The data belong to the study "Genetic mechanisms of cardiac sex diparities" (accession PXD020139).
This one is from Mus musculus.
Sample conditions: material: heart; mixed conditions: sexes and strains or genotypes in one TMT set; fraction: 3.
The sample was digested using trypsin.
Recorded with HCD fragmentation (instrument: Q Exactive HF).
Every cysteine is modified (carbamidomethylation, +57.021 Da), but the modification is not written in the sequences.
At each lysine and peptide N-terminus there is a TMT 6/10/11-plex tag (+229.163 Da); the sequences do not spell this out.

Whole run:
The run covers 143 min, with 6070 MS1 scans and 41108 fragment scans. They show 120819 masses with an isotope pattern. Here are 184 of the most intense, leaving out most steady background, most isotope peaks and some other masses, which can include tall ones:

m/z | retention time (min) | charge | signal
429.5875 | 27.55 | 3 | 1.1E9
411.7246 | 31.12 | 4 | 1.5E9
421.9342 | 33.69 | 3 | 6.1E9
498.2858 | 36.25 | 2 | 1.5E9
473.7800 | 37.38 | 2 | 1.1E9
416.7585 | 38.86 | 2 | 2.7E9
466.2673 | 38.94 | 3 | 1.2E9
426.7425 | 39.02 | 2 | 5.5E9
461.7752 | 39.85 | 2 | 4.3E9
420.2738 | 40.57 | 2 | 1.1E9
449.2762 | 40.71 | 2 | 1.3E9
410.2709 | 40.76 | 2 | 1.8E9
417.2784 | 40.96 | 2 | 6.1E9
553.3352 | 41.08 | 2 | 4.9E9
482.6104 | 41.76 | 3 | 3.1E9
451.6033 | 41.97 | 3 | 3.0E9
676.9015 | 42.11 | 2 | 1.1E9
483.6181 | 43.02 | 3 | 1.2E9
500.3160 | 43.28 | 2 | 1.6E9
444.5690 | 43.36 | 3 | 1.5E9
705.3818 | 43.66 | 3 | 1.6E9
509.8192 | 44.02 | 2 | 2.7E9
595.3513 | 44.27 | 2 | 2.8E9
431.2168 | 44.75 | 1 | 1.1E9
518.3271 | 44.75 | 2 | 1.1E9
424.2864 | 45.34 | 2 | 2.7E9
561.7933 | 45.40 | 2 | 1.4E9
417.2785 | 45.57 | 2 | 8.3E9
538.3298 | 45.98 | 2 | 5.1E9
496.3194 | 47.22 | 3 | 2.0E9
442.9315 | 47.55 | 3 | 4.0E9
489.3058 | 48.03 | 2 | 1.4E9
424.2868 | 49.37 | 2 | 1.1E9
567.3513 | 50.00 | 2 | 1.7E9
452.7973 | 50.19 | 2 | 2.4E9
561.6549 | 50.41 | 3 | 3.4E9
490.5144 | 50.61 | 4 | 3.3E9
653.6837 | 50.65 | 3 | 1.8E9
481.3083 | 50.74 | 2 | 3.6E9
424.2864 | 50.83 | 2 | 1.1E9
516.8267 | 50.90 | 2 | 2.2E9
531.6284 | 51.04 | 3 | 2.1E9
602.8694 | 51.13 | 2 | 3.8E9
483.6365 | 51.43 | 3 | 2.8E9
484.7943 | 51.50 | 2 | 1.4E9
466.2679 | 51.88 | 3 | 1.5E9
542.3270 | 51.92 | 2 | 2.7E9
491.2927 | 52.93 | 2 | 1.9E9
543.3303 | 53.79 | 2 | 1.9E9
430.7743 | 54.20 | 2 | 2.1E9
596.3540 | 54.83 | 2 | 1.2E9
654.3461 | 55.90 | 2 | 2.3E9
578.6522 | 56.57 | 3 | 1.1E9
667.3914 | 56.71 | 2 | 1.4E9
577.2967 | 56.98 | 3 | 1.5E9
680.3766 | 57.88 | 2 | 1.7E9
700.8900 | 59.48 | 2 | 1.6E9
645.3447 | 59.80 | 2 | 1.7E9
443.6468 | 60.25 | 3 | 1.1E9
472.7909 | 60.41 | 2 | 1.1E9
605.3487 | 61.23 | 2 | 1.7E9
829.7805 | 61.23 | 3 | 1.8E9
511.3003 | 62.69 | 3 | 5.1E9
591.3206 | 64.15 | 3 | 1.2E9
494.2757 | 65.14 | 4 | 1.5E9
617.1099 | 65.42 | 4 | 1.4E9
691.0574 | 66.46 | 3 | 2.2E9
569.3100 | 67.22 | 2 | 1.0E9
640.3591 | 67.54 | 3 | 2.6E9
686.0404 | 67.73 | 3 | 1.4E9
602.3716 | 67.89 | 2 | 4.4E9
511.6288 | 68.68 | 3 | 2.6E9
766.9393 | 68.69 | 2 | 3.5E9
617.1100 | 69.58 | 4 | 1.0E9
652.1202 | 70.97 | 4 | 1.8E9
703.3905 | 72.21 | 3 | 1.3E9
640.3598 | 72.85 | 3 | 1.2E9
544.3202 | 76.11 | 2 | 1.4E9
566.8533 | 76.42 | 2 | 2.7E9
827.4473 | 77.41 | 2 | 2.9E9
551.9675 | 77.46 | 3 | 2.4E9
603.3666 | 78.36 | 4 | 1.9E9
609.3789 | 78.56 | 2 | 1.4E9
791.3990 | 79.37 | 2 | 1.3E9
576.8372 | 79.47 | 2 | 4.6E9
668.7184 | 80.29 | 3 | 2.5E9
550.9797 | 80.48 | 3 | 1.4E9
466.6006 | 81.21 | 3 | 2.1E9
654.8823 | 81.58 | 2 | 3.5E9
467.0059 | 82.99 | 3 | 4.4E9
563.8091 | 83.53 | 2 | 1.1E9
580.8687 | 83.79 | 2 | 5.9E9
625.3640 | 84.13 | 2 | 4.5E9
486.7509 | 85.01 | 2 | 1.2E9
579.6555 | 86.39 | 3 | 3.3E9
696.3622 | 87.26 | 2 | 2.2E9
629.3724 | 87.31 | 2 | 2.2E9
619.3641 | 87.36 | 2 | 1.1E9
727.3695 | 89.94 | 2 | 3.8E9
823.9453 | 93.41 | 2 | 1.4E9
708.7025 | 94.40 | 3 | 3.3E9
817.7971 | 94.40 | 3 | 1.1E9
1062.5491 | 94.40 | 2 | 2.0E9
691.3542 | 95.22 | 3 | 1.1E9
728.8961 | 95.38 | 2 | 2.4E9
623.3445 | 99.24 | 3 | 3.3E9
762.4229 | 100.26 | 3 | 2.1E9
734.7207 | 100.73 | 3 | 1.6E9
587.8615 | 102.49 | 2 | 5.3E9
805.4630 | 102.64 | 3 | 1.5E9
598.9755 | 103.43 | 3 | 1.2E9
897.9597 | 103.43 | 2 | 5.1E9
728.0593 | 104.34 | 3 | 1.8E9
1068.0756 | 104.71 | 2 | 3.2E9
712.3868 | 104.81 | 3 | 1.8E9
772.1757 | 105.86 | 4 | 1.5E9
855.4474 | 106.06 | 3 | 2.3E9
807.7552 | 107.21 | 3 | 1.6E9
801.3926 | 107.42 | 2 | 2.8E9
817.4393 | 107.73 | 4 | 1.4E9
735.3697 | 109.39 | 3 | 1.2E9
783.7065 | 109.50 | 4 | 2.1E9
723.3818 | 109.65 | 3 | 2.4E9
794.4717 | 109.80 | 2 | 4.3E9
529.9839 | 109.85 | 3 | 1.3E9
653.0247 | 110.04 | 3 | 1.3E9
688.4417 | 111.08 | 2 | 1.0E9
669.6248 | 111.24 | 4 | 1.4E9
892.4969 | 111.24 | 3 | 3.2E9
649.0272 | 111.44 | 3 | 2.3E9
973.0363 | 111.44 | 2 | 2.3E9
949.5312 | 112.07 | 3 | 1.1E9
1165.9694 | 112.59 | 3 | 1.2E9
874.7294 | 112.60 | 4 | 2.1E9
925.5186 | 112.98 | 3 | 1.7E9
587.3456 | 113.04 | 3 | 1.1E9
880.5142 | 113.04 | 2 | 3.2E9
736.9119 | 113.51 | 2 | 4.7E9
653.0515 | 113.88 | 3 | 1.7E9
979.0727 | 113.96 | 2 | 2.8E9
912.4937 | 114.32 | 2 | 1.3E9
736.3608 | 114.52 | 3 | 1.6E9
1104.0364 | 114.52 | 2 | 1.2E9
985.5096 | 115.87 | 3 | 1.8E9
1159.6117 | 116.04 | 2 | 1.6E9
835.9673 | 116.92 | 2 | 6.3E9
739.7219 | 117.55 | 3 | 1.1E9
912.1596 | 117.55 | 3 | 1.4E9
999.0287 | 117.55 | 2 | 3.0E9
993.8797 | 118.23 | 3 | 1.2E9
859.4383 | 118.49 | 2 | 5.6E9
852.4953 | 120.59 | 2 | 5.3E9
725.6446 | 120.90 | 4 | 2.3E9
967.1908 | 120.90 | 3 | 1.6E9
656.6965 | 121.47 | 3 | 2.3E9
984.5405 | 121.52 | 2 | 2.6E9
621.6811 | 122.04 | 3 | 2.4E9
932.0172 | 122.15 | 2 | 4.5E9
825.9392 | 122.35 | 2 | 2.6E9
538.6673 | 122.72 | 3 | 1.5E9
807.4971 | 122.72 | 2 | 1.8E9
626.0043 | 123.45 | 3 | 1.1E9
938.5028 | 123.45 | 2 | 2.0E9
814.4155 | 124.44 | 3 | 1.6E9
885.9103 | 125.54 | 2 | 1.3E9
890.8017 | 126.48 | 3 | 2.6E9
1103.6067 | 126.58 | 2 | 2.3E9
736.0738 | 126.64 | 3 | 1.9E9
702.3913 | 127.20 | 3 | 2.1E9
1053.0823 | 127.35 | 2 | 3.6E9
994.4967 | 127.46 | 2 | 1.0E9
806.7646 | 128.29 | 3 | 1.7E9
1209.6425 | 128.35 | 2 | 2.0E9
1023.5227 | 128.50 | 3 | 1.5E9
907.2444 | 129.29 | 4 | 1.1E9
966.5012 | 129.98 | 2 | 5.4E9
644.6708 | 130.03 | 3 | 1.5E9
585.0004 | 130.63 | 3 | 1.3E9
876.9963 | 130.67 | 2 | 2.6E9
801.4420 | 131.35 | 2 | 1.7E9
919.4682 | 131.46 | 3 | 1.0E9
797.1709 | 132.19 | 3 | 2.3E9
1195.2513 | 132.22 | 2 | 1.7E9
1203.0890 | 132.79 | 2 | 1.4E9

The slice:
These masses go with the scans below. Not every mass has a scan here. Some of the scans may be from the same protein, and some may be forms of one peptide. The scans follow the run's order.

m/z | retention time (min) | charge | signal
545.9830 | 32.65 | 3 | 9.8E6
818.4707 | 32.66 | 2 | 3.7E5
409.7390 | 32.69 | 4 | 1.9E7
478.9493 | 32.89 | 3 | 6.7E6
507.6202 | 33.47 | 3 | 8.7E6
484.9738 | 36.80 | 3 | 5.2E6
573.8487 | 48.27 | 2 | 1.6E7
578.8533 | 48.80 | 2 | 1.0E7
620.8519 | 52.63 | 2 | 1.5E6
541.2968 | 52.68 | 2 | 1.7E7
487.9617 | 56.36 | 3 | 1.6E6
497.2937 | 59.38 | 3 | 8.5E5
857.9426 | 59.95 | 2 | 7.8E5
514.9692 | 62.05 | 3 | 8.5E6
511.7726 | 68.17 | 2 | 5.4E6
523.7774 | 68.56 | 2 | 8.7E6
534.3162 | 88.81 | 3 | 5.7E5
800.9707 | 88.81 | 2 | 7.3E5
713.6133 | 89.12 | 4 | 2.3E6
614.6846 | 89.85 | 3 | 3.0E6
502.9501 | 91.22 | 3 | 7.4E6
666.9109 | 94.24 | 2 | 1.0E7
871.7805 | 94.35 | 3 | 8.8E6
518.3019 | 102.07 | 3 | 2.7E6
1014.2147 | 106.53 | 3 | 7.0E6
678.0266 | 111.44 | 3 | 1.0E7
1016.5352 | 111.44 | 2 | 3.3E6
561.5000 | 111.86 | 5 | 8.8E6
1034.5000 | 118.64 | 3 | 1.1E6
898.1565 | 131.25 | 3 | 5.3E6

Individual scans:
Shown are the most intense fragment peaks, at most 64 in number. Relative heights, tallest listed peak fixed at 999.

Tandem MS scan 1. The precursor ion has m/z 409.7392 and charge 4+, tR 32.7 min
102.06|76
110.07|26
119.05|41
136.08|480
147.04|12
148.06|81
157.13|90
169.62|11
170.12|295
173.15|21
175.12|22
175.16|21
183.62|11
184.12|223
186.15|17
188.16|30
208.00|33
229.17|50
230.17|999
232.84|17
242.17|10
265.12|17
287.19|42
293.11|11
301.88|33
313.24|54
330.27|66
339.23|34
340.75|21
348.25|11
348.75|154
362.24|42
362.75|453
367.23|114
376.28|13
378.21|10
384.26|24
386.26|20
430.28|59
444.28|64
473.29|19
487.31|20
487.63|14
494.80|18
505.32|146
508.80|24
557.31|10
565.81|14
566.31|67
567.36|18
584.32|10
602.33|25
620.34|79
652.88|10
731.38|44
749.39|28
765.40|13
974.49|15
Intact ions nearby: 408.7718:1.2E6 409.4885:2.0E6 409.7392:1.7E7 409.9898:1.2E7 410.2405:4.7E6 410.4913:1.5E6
What it could be: {"HKYEN(deam)KE": "almost certain"}
Source protein: Cytochrome b-c1 complex subunit 9 (Uqcr10, Q8R1I1)
Annotated peaks:
imm. E	102.06
imm. H	110.07
imm. Y	136.08
y1	148.06
b1^2	184.12
cleaved tag	230.17
b2^3	242.17
YE-28 internal	265.12
YE internal	293.11
a1	339.23
b2^2	362.75
b1	367.23
b3^2	444.28
N(deam)K internal	473.29
y2-18	487.31
y2	505.32
b4^2	508.80
b5-18^2	557.31
b5^2	566.31
y3-18	602.33
y3	620.34
y4-18	731.38
y4	749.39
KYEN(deam) internal	765.40

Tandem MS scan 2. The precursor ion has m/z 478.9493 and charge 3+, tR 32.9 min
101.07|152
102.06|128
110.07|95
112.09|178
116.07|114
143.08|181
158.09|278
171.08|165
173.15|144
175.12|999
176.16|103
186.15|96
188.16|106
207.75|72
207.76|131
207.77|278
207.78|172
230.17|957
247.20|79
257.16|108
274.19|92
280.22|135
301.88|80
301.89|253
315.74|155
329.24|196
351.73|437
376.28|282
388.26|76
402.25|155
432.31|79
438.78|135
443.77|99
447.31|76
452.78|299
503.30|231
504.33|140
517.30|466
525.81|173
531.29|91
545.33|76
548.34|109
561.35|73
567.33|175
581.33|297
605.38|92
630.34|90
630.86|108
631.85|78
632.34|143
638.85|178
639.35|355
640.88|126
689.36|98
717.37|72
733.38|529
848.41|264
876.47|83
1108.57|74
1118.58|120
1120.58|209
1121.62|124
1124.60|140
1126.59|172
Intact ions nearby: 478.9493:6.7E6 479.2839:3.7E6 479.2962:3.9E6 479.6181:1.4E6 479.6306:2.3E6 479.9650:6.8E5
What it could be: {"KDTTEQVR": "almost certain"}
Source protein: Ataxin-2 (Atxn2, O70305)
Annotated peaks:
imm. Q	101.07
imm. E	102.06
imm. R-17	112.09
y1-17	158.09
y1	175.12
cleaved tag	230.17
y2-17	257.16
y2	274.19
b2^2	351.73
y3	402.25
b4-18^2	443.77
b4^2	452.78
b5^2	517.30
y4	531.29
b6^2	581.33
b7^2	630.86
y5	632.34
y6	733.38
y7	848.41

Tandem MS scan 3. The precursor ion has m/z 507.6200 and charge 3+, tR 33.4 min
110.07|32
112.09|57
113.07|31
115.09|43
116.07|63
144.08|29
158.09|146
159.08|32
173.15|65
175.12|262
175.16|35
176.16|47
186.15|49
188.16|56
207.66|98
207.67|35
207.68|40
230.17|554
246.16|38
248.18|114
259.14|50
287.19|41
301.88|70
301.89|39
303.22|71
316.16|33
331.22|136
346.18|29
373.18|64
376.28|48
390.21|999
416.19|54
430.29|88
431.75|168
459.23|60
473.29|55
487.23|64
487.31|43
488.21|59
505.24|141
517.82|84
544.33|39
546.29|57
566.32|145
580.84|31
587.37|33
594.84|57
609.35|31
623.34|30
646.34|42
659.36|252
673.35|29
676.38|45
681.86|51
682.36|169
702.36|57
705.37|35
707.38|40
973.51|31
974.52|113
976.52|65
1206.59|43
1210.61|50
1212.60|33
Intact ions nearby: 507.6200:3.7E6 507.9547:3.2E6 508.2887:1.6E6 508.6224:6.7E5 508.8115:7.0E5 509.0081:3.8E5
What it could be: {"VTNDKSNER": "highly likely"}
Source protein: ATP-binding cassette transporter sub-family A member 14 (Abca14, Q6XBG3)
Annotated peaks:
imm. R-17	112.09
y1-17	158.09
y1	175.12
cleaved tag	230.17
b2	430.29
y5^2	431.75
y4-18	487.23
y4-17	488.21
y4	505.24
b3	544.33
y7^2	546.29
b7^2	609.35
b4	659.36

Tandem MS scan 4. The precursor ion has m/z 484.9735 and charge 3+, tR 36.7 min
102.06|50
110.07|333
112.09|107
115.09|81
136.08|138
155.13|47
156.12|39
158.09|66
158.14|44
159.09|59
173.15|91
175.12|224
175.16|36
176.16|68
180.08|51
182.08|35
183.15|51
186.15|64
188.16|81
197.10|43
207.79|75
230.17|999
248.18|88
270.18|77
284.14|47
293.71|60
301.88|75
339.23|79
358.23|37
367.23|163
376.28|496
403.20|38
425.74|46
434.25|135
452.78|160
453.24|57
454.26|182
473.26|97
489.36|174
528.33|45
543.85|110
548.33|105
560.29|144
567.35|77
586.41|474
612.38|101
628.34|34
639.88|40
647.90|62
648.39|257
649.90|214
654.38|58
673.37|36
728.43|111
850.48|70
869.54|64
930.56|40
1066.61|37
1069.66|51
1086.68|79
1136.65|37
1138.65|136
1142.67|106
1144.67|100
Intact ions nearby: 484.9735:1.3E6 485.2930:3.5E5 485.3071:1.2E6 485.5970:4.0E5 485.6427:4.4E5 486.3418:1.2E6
What it could be: {"HSLSGRPLK": "almost certain"}
Source protein: Heterogeneous nuclear ribonucleoprotein M (Hnrnpm, Q9D0E1)
Annotated peaks:
imm. H	110.07
imm. R-17	112.09
cleaved tag	230.17
y3^2	293.71
a1	339.23
b1	367.23
y1	376.28
b6-17^2	425.74
b6^2	434.25
b2	454.26
y2	489.36
y8^2	543.85
b3	567.35
y3	586.41
b4	654.38
b6-17	850.48
y6-17	869.54
y8-17	1069.66
y8	1086.68

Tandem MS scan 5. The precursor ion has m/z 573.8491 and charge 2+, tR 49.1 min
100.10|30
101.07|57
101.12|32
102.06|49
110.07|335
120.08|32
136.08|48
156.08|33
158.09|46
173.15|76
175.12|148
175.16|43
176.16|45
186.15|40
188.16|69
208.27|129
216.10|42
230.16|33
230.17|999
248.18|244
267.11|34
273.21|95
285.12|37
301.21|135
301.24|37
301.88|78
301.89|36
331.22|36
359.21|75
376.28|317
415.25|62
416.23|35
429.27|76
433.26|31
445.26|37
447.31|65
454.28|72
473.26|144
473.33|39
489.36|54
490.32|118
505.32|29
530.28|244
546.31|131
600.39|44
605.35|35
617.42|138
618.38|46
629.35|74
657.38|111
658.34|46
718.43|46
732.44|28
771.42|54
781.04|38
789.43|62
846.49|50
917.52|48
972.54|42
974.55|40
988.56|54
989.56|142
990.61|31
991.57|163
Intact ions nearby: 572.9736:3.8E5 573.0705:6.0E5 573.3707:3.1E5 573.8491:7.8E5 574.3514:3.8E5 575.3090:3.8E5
What it could be: {"AQIN(deam)GGK": "almost certain"}
Source protein: A-kinase anchor protein 9 (Akap9, Q70FJ1)
Annotated peaks:
imm. Q	101.07
cleaved tag	230.17
a1	273.21
b1	301.21
y1	376.28
b2	429.27
y3	490.32
y4	605.35
b4	657.38
y5	718.43
b6	771.42
y6	846.49

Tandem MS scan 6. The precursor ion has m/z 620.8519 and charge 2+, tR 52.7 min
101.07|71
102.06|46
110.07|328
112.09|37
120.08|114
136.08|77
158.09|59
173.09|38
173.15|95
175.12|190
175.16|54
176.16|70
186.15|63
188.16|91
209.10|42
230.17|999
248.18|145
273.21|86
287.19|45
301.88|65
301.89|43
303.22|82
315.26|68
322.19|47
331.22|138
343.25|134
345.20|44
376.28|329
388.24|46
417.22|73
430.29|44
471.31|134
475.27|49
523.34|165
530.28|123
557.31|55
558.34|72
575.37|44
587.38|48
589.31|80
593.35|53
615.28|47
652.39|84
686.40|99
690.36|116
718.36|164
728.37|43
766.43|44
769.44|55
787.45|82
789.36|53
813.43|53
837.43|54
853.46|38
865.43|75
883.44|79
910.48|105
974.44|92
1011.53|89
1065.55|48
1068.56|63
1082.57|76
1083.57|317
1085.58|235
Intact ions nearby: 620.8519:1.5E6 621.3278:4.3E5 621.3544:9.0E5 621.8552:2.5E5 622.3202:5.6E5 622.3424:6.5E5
What it could be: {"TGSNEFK": "almost certain"}
Source protein: Mitotic checkpoint protein BUB3 (Bub3, Q9WVA3)
Annotated peaks:
imm. E	102.06
imm. F	120.08
cleaved tag	230.17
a1	303.22
b1	331.22
y1	376.28
b2	388.24
b3	475.27
y2	523.34
b4	589.31
y3	652.39
a5	690.36
b5	718.36
y4	766.43
a6	837.43
y5	853.46
b6	865.43
y6	910.48

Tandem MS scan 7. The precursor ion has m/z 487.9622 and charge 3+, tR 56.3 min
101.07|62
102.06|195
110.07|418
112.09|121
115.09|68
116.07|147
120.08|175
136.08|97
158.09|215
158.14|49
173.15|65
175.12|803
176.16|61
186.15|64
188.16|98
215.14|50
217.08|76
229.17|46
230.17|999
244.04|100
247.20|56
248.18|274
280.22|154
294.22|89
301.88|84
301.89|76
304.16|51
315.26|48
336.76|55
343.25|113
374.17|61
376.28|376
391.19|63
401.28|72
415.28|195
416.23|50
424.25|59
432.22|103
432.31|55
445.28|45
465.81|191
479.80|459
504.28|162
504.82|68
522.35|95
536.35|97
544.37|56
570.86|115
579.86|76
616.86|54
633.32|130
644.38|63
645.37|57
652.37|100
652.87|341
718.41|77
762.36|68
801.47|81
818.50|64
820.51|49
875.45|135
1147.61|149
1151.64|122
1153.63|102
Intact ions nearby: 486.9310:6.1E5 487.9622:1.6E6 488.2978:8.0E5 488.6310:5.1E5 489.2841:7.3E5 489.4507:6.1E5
What it could be: {"KIEESIER": "highly likely", "KIEEISER": "less likely"}
The peaks leave doubt about the order of one residue pair.
Source protein: Cadherin-like and PC-esterase domain containing 1 (Cped1, B2RX70)
Annotated peaks for the leading candidate:
imm. E	102.06
imm. R-17	112.09
y1-17	158.09
y1	175.12
cleaved tag	230.17
b1^2	294.22
y2	304.16
b3^2	415.28
b4^2	479.80
y4	504.28
b6-18^2	570.86
b6^2	579.86
y5	633.32
b7^2	644.38
y6	762.36
y7	875.45

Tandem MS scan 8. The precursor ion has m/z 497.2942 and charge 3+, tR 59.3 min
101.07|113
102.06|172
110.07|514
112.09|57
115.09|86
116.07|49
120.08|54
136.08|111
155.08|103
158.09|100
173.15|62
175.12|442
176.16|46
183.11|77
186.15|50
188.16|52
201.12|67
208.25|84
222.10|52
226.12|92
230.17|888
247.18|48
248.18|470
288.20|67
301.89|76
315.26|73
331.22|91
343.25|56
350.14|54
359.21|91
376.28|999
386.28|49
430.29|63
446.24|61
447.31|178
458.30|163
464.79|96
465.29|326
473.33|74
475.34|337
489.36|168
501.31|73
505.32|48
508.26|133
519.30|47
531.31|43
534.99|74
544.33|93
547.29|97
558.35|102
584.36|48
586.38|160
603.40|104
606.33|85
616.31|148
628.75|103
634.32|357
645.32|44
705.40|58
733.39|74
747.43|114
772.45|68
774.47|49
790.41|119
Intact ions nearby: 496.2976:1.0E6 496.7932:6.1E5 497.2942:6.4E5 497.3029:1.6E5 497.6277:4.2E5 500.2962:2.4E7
What it could be: {"ESTSVGPQVK": "almost certain"}
Source protein: Zinc finger CCCH domain-containing protein 18 (Zc3h18, Q0P678)
Annotated peaks:
imm. Q	101.07
imm. E	102.06
cleaved tag	230.17
a1	331.22
b1	359.21
y1	376.28
b2	446.24
y2	475.34
a3	519.30
b3	547.29
y3-17	586.38
y3	603.40
a4	606.33
b4-18	616.31
b4	634.32
a5	705.40
b5	733.39
b6	790.41

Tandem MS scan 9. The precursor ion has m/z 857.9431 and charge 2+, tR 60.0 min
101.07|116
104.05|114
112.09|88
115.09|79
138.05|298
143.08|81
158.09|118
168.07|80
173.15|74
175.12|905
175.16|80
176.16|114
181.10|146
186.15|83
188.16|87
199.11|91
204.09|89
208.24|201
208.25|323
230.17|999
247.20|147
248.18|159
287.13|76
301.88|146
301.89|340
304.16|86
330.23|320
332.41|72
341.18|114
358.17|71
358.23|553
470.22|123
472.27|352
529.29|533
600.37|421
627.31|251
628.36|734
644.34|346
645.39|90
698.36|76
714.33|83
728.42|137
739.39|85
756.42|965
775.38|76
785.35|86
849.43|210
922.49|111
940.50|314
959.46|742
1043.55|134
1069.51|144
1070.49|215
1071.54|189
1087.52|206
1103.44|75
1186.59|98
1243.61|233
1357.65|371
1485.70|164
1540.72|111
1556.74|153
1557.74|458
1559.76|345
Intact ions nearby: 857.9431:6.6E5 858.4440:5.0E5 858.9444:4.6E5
What it could be: {"QNGVQPSMPTAAER": "almost certain"}
Source protein: Coiled-coil-helix-coiled-coil-helix domain-containing protein 7 (Chchd7, Q8K2Q5)
Annotated peaks:
imm. Q	101.07
imm. M	104.05
imm. R-17	112.09
AA-28 internal	115.09
AA internal	143.08
y1-17	158.09
y1	175.12
PT-18 internal	181.10
PT internal	199.11
cleaved tag	230.17
y2-17	287.13
y2	304.16
a1	330.23
PTAA internal	341.18
y3-17	358.17
b1	358.23
PTAAE internal	470.22
b2	472.27
b3	529.29
a4	600.37
y6-17	627.31
b4	628.36
y6	644.34
a5	728.42
b5-17	739.39
b5	756.42
y7	775.38
precursor-17^2	849.43
b7-18	922.49
b7	940.50
y9	959.46
a8	1043.55
y10-18	1069.51
y10-17	1070.49
b8	1071.54
y10	1087.52
y11	1186.59
y12	1243.61
y13	1357.65

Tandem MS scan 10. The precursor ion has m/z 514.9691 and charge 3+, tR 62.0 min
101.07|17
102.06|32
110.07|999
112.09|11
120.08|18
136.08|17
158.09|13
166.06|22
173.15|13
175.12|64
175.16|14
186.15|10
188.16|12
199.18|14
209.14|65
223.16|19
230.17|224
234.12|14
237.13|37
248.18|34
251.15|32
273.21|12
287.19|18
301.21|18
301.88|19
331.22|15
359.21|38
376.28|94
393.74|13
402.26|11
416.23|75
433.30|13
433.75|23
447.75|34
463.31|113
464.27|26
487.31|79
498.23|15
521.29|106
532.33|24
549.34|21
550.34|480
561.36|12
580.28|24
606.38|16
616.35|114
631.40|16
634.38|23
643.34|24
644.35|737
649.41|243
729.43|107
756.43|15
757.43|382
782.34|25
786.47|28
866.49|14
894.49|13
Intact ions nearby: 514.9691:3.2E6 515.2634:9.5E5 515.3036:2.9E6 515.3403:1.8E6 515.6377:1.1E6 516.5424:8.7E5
What it could be: {"EGVELHVSSK": "more likely than not"}
Annotated peaks:
imm. E	102.06
imm. H	110.07
HV-28 internal	209.14
y2-18^2	223.16
cleaved tag	230.17
HV internal	237.13
LH internal	251.15
a1	331.22
b1	359.21
y1	376.28
y5^2	393.74
b2	416.23
b6^2	447.75
y2	463.31
a3	487.31
y3-18	532.33
y3	550.34
a4	616.35
y4-18	631.40
b4	644.35
y4	649.41
a5	729.43
b5	757.43
y5	786.47
a6	866.49
b6	894.49

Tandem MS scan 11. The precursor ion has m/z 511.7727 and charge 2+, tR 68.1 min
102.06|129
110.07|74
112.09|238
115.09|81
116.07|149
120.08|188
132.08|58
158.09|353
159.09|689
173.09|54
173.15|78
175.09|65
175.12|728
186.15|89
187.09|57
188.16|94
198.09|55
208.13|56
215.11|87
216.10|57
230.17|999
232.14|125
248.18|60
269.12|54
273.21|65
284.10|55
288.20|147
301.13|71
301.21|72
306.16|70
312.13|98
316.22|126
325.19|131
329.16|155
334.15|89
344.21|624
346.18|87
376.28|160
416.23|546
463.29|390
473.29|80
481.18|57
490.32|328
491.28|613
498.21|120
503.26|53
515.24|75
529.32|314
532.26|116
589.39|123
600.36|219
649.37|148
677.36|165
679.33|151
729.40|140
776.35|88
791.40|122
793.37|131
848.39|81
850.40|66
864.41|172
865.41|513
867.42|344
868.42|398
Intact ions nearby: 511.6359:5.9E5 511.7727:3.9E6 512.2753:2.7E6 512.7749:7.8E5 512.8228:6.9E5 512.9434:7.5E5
What it could be: no confident match

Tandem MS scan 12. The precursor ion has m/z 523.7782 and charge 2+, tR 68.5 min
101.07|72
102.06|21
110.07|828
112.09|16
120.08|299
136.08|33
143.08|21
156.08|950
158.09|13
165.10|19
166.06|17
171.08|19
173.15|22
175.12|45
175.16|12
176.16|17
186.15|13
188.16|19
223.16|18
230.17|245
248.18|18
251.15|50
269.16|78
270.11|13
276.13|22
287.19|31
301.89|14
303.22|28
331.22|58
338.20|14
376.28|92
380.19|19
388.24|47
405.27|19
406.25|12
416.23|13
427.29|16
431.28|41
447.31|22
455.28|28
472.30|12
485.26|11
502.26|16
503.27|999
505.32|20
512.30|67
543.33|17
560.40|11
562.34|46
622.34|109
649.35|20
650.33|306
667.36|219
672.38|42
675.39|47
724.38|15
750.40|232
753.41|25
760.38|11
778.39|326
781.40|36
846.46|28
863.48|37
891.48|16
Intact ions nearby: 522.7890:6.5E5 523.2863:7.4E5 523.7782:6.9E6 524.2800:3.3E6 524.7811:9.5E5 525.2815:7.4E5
What it could be: {"TGDFQLH": "almost certain"}
Source protein: Non-selective voltage-gated ion channel VDAC2 (Vdac2, Q60930)
Annotated peaks:
imm. Q	101.07
imm. H	110.07
imm. F	120.08
y1	156.08
cleaved tag	230.17
y2-18	251.15
y2	269.16
FQ internal	276.13
a1	303.22
b1	331.22
y3-17	380.19
b2	388.24
b3-18	485.26
b3	503.27
a4	622.34
b4	650.33
a5	750.40
b5-18	760.38
b5	778.39
a6	863.48
b6	891.48

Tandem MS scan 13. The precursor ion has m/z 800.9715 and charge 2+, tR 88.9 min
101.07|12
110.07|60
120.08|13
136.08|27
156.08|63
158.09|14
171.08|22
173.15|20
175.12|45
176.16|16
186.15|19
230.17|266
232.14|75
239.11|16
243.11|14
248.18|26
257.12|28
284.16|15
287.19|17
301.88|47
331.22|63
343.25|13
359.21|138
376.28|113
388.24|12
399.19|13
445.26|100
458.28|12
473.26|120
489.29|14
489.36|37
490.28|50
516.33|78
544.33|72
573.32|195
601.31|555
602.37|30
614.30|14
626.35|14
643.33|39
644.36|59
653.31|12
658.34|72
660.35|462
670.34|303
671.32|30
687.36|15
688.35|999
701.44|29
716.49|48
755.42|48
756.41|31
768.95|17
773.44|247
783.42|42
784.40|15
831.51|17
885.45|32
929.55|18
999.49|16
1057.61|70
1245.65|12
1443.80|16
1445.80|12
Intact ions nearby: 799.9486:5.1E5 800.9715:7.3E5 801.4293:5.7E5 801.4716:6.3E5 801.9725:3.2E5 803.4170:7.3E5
What it could be: {"GTGVPEDGGLIK": "highly likely"}
Source protein: Inner nuclear membrane protein Man1 (Lemd3, Q9WU40)
Annotated peaks:
cleaved tag	230.17
b1	287.19
y1	376.28
b2	388.24
b3	445.26
y2	489.36
a4	516.33
b4	544.33
y5	716.49
y6	831.51
b7	885.45
b9	999.49
y8	1057.61

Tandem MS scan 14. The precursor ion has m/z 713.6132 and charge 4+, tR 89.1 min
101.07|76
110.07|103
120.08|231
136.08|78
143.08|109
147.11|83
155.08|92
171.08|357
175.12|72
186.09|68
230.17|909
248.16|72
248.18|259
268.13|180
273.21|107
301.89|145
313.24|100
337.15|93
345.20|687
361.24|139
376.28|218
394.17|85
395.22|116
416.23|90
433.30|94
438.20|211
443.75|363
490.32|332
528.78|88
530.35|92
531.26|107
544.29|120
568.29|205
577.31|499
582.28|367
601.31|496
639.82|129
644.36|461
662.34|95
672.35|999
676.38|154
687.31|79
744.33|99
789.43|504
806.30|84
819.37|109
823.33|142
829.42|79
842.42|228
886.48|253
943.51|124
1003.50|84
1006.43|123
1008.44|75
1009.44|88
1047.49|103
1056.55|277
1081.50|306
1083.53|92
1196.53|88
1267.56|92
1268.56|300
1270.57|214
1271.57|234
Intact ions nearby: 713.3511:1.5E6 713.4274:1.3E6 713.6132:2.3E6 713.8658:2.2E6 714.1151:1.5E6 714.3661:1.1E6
What it could be: {"GEQGAP(ox)GPSGFQGLP(ox)GPP(ox)GPP(ox)GEGGK": "more likely than not"}
Source protein: Collagen alpha-1(II) chain (Col2a1, P28481), if the peptide is right
Annotated peaks:
imm. Q	101.07
imm. F	120.08
P(ox)G-28 internal	143.08
GP internal	155.08
P(ox)G internal	171.08
QG internal	186.09
cleaved tag	230.17
P(ox)GP internal	268.13
y1	376.28
y6^2	395.22
b2	416.23
y2	433.30
P(ox)GPP(ox)G internal	438.20
y7^2	443.75
y3	490.32
y9^2	528.78
b3	544.29
y10^2	577.31
b4	601.31
a5	644.36
y12^2	662.34
b5	672.35
y5	676.38
y6	789.43
b7	842.42
y7	886.48
y8	943.51
y9	1056.55
b10	1083.53

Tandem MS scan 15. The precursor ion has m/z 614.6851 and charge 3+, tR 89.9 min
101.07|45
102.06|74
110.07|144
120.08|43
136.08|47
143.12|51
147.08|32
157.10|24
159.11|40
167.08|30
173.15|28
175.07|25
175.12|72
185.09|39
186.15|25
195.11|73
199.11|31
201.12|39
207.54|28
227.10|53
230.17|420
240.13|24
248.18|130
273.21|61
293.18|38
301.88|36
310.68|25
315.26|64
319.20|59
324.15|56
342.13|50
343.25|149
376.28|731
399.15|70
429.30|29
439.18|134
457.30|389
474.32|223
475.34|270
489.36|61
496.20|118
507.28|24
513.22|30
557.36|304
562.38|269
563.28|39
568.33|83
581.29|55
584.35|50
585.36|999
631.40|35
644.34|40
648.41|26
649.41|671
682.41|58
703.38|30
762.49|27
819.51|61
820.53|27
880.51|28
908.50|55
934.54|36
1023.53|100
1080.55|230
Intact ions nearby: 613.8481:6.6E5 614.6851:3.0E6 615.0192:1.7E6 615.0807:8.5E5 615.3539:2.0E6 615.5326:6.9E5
What it could be: {"LNQPPEDGISSVK": "almost certain"}
Source protein: Mitotic checkpoint protein BUB3 (Bub3, Q9WVA3)
Annotated peaks:
imm. Q	101.07
imm. E	102.06
SS-28 internal	147.08
SS internal	175.07
PP internal	195.11
PE-28 internal	199.11
IS internal	201.12
PE internal	227.10
cleaved tag	230.17
a1	315.26
PPE internal	324.15
PED internal	342.13
b1	343.25
y1	376.28
PEDG internal	399.15
a2	429.30
PPED internal	439.18
b2	457.30
y2	475.34
PPEDG internal	496.20
a3	557.36
y3	562.38
b3-17	568.33
b3	585.36
y4-18	631.40
y4	649.41
b4	682.41
y5	762.49
y6	819.51
a6	880.51
b6	908.50
y7	934.54
b7	1023.53
b8	1080.55

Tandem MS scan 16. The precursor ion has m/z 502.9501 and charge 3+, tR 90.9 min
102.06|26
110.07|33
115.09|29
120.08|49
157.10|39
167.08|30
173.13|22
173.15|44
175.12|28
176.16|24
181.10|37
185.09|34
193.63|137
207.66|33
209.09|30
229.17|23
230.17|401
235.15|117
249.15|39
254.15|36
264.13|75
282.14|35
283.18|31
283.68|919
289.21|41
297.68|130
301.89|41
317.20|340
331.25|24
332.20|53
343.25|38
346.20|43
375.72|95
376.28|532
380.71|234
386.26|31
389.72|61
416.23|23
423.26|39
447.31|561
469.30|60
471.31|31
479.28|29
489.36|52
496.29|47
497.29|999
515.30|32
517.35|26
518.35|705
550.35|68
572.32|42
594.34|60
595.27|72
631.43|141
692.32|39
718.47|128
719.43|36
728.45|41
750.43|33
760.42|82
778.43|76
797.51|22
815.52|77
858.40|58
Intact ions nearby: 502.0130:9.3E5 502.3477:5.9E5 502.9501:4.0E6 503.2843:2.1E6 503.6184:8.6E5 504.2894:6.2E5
What it could be: no reliable match

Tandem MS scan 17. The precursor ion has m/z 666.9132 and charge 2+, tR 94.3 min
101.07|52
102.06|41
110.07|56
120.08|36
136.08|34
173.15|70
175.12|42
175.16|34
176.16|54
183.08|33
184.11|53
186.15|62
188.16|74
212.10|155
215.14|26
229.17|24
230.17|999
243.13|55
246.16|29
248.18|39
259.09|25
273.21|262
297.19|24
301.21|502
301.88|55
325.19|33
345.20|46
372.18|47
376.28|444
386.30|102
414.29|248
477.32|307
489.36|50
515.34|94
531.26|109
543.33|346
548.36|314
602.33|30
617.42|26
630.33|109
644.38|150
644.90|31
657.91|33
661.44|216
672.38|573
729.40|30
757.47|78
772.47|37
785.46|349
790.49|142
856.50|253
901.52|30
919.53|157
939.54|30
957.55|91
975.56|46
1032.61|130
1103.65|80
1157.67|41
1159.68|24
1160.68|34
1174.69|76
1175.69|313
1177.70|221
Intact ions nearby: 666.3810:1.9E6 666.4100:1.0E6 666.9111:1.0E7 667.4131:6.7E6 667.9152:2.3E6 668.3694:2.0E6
What it could be: {"ALEELATK": "almost certain"}
Source protein: Tubulin polymerization-promoting protein family member 3 (Tppp3, Q9CRB6)
Annotated peaks:
imm. E	102.06
LE-28 internal	215.14
cleaved tag	230.17
LE internal	243.13
EE internal	259.09
a1	273.21
b1	301.21
LEE internal	372.18
y1	376.28
a2	386.30
b2	414.29
y2	477.32
a3	515.34
b3	543.33
y3	548.36
a4	644.38
precursor-18^2	657.91
y4	661.44
b4	672.38
a5	757.47
y5-18	772.47
b5	785.46
y5	790.49
b6	856.50
y6-18	901.52
y6	919.53
b7-18	939.54
b7	957.55
y7	1032.61

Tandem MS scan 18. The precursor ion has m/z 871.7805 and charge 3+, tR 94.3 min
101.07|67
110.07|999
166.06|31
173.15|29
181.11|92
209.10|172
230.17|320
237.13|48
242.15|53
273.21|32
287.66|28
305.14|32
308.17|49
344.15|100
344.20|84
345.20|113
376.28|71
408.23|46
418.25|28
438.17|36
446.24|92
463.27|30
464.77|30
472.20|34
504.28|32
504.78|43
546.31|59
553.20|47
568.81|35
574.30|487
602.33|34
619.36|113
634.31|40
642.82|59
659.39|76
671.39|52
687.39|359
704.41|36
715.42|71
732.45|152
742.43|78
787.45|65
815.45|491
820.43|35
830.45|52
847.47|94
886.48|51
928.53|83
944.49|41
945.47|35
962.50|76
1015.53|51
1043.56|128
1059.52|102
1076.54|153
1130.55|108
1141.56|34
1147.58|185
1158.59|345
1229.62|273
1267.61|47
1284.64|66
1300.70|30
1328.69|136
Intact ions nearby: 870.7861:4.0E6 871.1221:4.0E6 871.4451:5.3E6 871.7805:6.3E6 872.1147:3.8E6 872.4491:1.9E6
What it could be: none found

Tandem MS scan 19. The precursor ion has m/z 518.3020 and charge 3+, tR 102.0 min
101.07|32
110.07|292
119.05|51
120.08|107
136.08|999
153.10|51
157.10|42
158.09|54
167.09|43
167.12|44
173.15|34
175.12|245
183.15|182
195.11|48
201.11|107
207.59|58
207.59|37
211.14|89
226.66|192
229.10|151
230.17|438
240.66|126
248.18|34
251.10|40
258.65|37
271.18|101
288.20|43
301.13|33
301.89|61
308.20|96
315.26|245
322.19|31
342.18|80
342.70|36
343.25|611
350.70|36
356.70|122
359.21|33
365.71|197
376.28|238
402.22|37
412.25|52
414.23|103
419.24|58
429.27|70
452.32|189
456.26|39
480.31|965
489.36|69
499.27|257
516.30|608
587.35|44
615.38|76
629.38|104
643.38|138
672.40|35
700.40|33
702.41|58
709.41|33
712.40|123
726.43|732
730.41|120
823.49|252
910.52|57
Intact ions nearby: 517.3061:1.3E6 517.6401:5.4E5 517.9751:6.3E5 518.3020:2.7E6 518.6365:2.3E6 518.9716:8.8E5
What it could be: {"IHYSPPLPMLR": "almost certain"}
Source protein: Amine oxidase [flavin-containing] B (Maob, Q8BW75)
Annotated peaks:
imm. H	110.07
imm. Y	136.08
y1-17	158.09
PP-28 internal	167.12
y1	175.12
PL-28 internal	183.15
PP internal	195.11
PM-28 internal	201.11
PL internal	211.14
PM internal	229.10
cleaved tag	230.17
b2^2	240.66
YS internal	251.10
y4^2	258.65
y2-17	271.18
y2	288.20
HY internal	301.13
PPL internal	308.20
a1	315.26
b3^2	322.19
LPM internal	342.18
b1	343.25
b4-18^2	356.70
b4^2	365.71
y3-17	402.22
y7^2	412.25
b5^2	414.23
y3	419.24
a2	452.32
b2	480.31
y4-17	499.27
y4	516.30
a3	615.38
y5	629.38
b3	643.38
a4	702.41
y6-17	709.41
b4-18	712.40
y6	726.43
b4	730.41
y7	823.49
y8	910.52

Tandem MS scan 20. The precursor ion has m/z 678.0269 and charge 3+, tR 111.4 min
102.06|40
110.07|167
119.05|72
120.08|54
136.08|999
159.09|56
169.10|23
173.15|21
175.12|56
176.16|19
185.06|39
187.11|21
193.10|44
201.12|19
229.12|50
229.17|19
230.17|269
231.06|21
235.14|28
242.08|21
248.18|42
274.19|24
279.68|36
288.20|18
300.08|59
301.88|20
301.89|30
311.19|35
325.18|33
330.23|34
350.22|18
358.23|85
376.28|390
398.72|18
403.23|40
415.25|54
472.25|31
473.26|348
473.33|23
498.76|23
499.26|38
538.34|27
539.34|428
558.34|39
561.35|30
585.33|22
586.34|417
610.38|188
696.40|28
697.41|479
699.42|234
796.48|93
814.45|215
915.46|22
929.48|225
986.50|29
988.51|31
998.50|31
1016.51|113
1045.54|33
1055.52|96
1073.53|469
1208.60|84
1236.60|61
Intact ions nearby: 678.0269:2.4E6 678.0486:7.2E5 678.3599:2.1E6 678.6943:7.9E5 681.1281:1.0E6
What it could be: {"QDILDDSGYVSAYK": "almost certain"}
Source protein: Tubulin polymerization-promoting protein family member 3 (Tppp3, Q9CRB6)
Annotated peaks:
imm. Y	136.08
VS-18 internal	169.10
VS internal	187.11
DI-28 internal	201.12
DI internal	229.12
cleaved tag	230.17
DD internal	231.06
a1	330.23
b1	358.23
y1	376.28
b2	473.26
y2	539.34
a3	558.34
b3	586.34
y3	610.38
y4	697.41
b4	699.42
y5	796.48
b5	814.45
b6	929.48
a7	988.51
b7-18	998.50
b7	1016.51
a8	1045.54
b8-18	1055.52
b8	1073.53
a9	1208.60
b9	1236.60

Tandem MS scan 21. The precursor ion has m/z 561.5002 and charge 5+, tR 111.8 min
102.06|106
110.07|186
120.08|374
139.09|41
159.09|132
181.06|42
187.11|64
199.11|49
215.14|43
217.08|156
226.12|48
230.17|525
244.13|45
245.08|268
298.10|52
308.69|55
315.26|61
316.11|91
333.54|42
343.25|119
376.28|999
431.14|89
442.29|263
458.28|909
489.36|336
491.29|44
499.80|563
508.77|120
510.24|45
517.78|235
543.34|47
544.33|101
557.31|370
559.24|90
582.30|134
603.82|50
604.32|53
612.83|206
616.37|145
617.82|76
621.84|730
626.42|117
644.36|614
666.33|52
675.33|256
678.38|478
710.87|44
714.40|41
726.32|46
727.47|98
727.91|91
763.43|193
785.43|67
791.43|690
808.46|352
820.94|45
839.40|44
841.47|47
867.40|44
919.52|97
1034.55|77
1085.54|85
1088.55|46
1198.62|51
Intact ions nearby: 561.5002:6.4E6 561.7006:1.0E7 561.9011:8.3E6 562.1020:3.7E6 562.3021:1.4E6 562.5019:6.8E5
What it could be: unidentified

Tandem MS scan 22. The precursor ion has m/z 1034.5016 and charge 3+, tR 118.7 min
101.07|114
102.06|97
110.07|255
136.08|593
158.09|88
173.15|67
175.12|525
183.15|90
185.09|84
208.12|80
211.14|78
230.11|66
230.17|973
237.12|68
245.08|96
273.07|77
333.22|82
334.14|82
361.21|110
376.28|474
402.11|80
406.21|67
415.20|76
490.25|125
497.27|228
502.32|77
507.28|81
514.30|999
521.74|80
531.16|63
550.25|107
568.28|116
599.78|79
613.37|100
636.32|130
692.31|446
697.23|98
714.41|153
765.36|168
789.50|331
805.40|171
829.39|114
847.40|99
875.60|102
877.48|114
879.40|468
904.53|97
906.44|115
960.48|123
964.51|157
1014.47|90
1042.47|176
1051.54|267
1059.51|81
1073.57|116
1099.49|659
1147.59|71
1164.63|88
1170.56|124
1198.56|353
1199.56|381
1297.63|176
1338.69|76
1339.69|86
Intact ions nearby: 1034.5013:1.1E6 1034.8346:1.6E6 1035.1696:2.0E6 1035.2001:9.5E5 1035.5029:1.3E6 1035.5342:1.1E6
What it could be: {"YNEENYGVVSTYDSSLSSYTVPLER": "almost certain"}
Source protein: Ataxin-2 (Atxn2, O70305)
Annotated peaks:
imm. E	102.06
imm. Y	136.08
y1-17	158.09
y1	175.12
PL-28 internal	183.15
PL internal	211.14
cleaved tag	230.17
b2-17	490.25
y4-17	497.27
b2	507.28
y4	514.30
y5	613.37
b3	636.32
y6	714.41
b4	765.36
y7	877.48
b5	879.40
y8	964.51
a6	1014.47
b6	1042.47
y9	1051.54
b7	1099.49
y10	1164.63
a8	1170.56
b8	1198.56
b8 M+1	1199.56
b9	1297.63
y12	1338.69
y12 M+1	1339.69

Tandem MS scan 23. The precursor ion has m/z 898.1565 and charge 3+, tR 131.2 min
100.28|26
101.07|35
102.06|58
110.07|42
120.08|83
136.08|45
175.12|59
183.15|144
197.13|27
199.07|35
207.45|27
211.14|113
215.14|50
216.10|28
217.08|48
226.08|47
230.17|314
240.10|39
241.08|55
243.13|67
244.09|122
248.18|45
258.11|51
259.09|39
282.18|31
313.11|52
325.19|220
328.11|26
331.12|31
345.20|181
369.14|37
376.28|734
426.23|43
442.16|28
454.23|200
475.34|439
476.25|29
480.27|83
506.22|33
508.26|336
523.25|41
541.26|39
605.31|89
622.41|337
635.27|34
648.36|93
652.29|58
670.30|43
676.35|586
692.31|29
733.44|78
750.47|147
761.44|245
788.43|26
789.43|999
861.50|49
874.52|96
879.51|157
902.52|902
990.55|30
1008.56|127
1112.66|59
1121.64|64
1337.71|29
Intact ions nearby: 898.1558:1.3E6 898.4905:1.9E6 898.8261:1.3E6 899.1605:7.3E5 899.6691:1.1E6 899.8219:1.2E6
What it could be: {"DYPALLPLNESELEEQFVK": "almost certain"}
Source protein: Mitochondrial translation release factor in rescue (Mtrfr, Q80VP5)
Annotated peaks:
imm. Q	101.07
imm. E	102.06
imm. F	120.08
imm. Y	136.08
LP-28 internal	183.15
ES-18 internal	199.07
LP internal	211.14
EL-28 internal	215.14
NE-28 internal	216.10
ES internal	217.08
NE-18 internal	226.08
cleaved tag	230.17
EQ-18 internal	240.10
EE-18 internal	241.08
EL internal	243.13
NE internal	244.09
EQ internal	258.11
EE internal	259.09
PAL internal	282.18
NES-18 internal	313.11
PLN internal	325.19
NES internal	331.12
b1	345.20
y1	376.28
PLNE internal	454.23
y2	475.34
a2	480.27
b2	508.26
PLNES internal	541.26
b3	605.31
y3	622.41
a4	648.36
PLNESE internal	670.30
b4	676.35
y4-17	733.44
y4	750.47
a5	761.44
b5	789.43
y5-18	861.50
a6	874.52
y5	879.51
b6	902.52
y6-18	990.55
y6	1008.56
b8	1112.66
y7	1121.64
y9	1337.71

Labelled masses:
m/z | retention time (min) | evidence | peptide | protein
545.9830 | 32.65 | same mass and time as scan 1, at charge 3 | HKYEN(deam)KE | Uqcr10
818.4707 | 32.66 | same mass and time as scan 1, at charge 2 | HKYEN(deam)KE | Uqcr10
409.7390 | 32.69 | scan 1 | HKYEN(deam)KE | Uqcr10
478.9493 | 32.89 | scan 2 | KDTTEQVR | Atxn2
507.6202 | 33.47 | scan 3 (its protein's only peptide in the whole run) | VTNDKSNER | Abca14 (rests on one peptide)
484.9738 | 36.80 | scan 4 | HSLSGRPLK | Hnrnpm
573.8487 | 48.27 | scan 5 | AQIN(deam)GGK | Akap9
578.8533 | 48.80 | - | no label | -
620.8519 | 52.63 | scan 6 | TGSNEFK | Bub3
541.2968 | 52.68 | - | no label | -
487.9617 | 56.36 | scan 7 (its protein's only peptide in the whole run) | KIEESIER | Cped1 (rests on one peptide)
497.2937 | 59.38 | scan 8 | ESTSVGPQVK | Zc3h18
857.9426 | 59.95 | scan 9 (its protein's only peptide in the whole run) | QNGVQPSMPTAAER | Chchd7 (rests on one peptide)
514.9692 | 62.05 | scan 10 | EGVELHVSSK (uncertain) | -
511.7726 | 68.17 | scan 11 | no label | -
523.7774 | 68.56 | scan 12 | TGDFQLH | Vdac2
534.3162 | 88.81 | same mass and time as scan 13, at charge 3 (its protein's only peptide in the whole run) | GTGVPEDGGLIK | Lemd3 (rests on one peptide)
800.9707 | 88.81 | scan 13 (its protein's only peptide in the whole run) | GTGVPEDGGLIK | Lemd3 (rests on one peptide)
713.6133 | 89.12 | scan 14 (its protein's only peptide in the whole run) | GEQGAP(ox)GPSGFQGLP(ox)GPP(ox)GPP(ox)GEGGK (uncertain) | Col2a1, if the peptide is right (rests on one peptide)
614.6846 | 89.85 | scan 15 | LNQPPEDGISSVK | Bub3
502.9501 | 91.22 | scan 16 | no label | -
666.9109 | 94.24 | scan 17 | ALEELATK | Tppp3
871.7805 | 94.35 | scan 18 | no label | -
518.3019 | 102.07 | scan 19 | IHYSPPLPMLR | Maob
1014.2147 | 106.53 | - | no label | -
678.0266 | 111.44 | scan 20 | QDILDDSGYVSAYK | Tppp3
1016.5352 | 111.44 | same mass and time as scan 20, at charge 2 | QDILDDSGYVSAYK | Tppp3
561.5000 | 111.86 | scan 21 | no label | -
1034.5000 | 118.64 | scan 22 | YNEENYGVVSTYDSSLSSYTVPLER | Atxn2
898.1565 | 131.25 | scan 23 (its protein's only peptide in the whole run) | DYPALLPLNESELEEQFVK | Mtrfr (rests on one peptide)

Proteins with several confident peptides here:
- Scans 2 and 22: 2 peptides of Ataxin-2 (Atxn2, O70305). These scans cover residues 373-397 and 874-881 of its 1285 residues.
- Scans 6 and 15: 2 peptides of Mitotic checkpoint protein BUB3 (Bub3, Q9WVA3). These scans cover residues 2-21 of its 326 residues.
- Scans 17 and 20: 2 peptides of Tubulin polymerization-promoting protein family member 3 (Tppp3, Q9CRB6). These scans cover residues 78-85 and 152-165 of its 176 residues.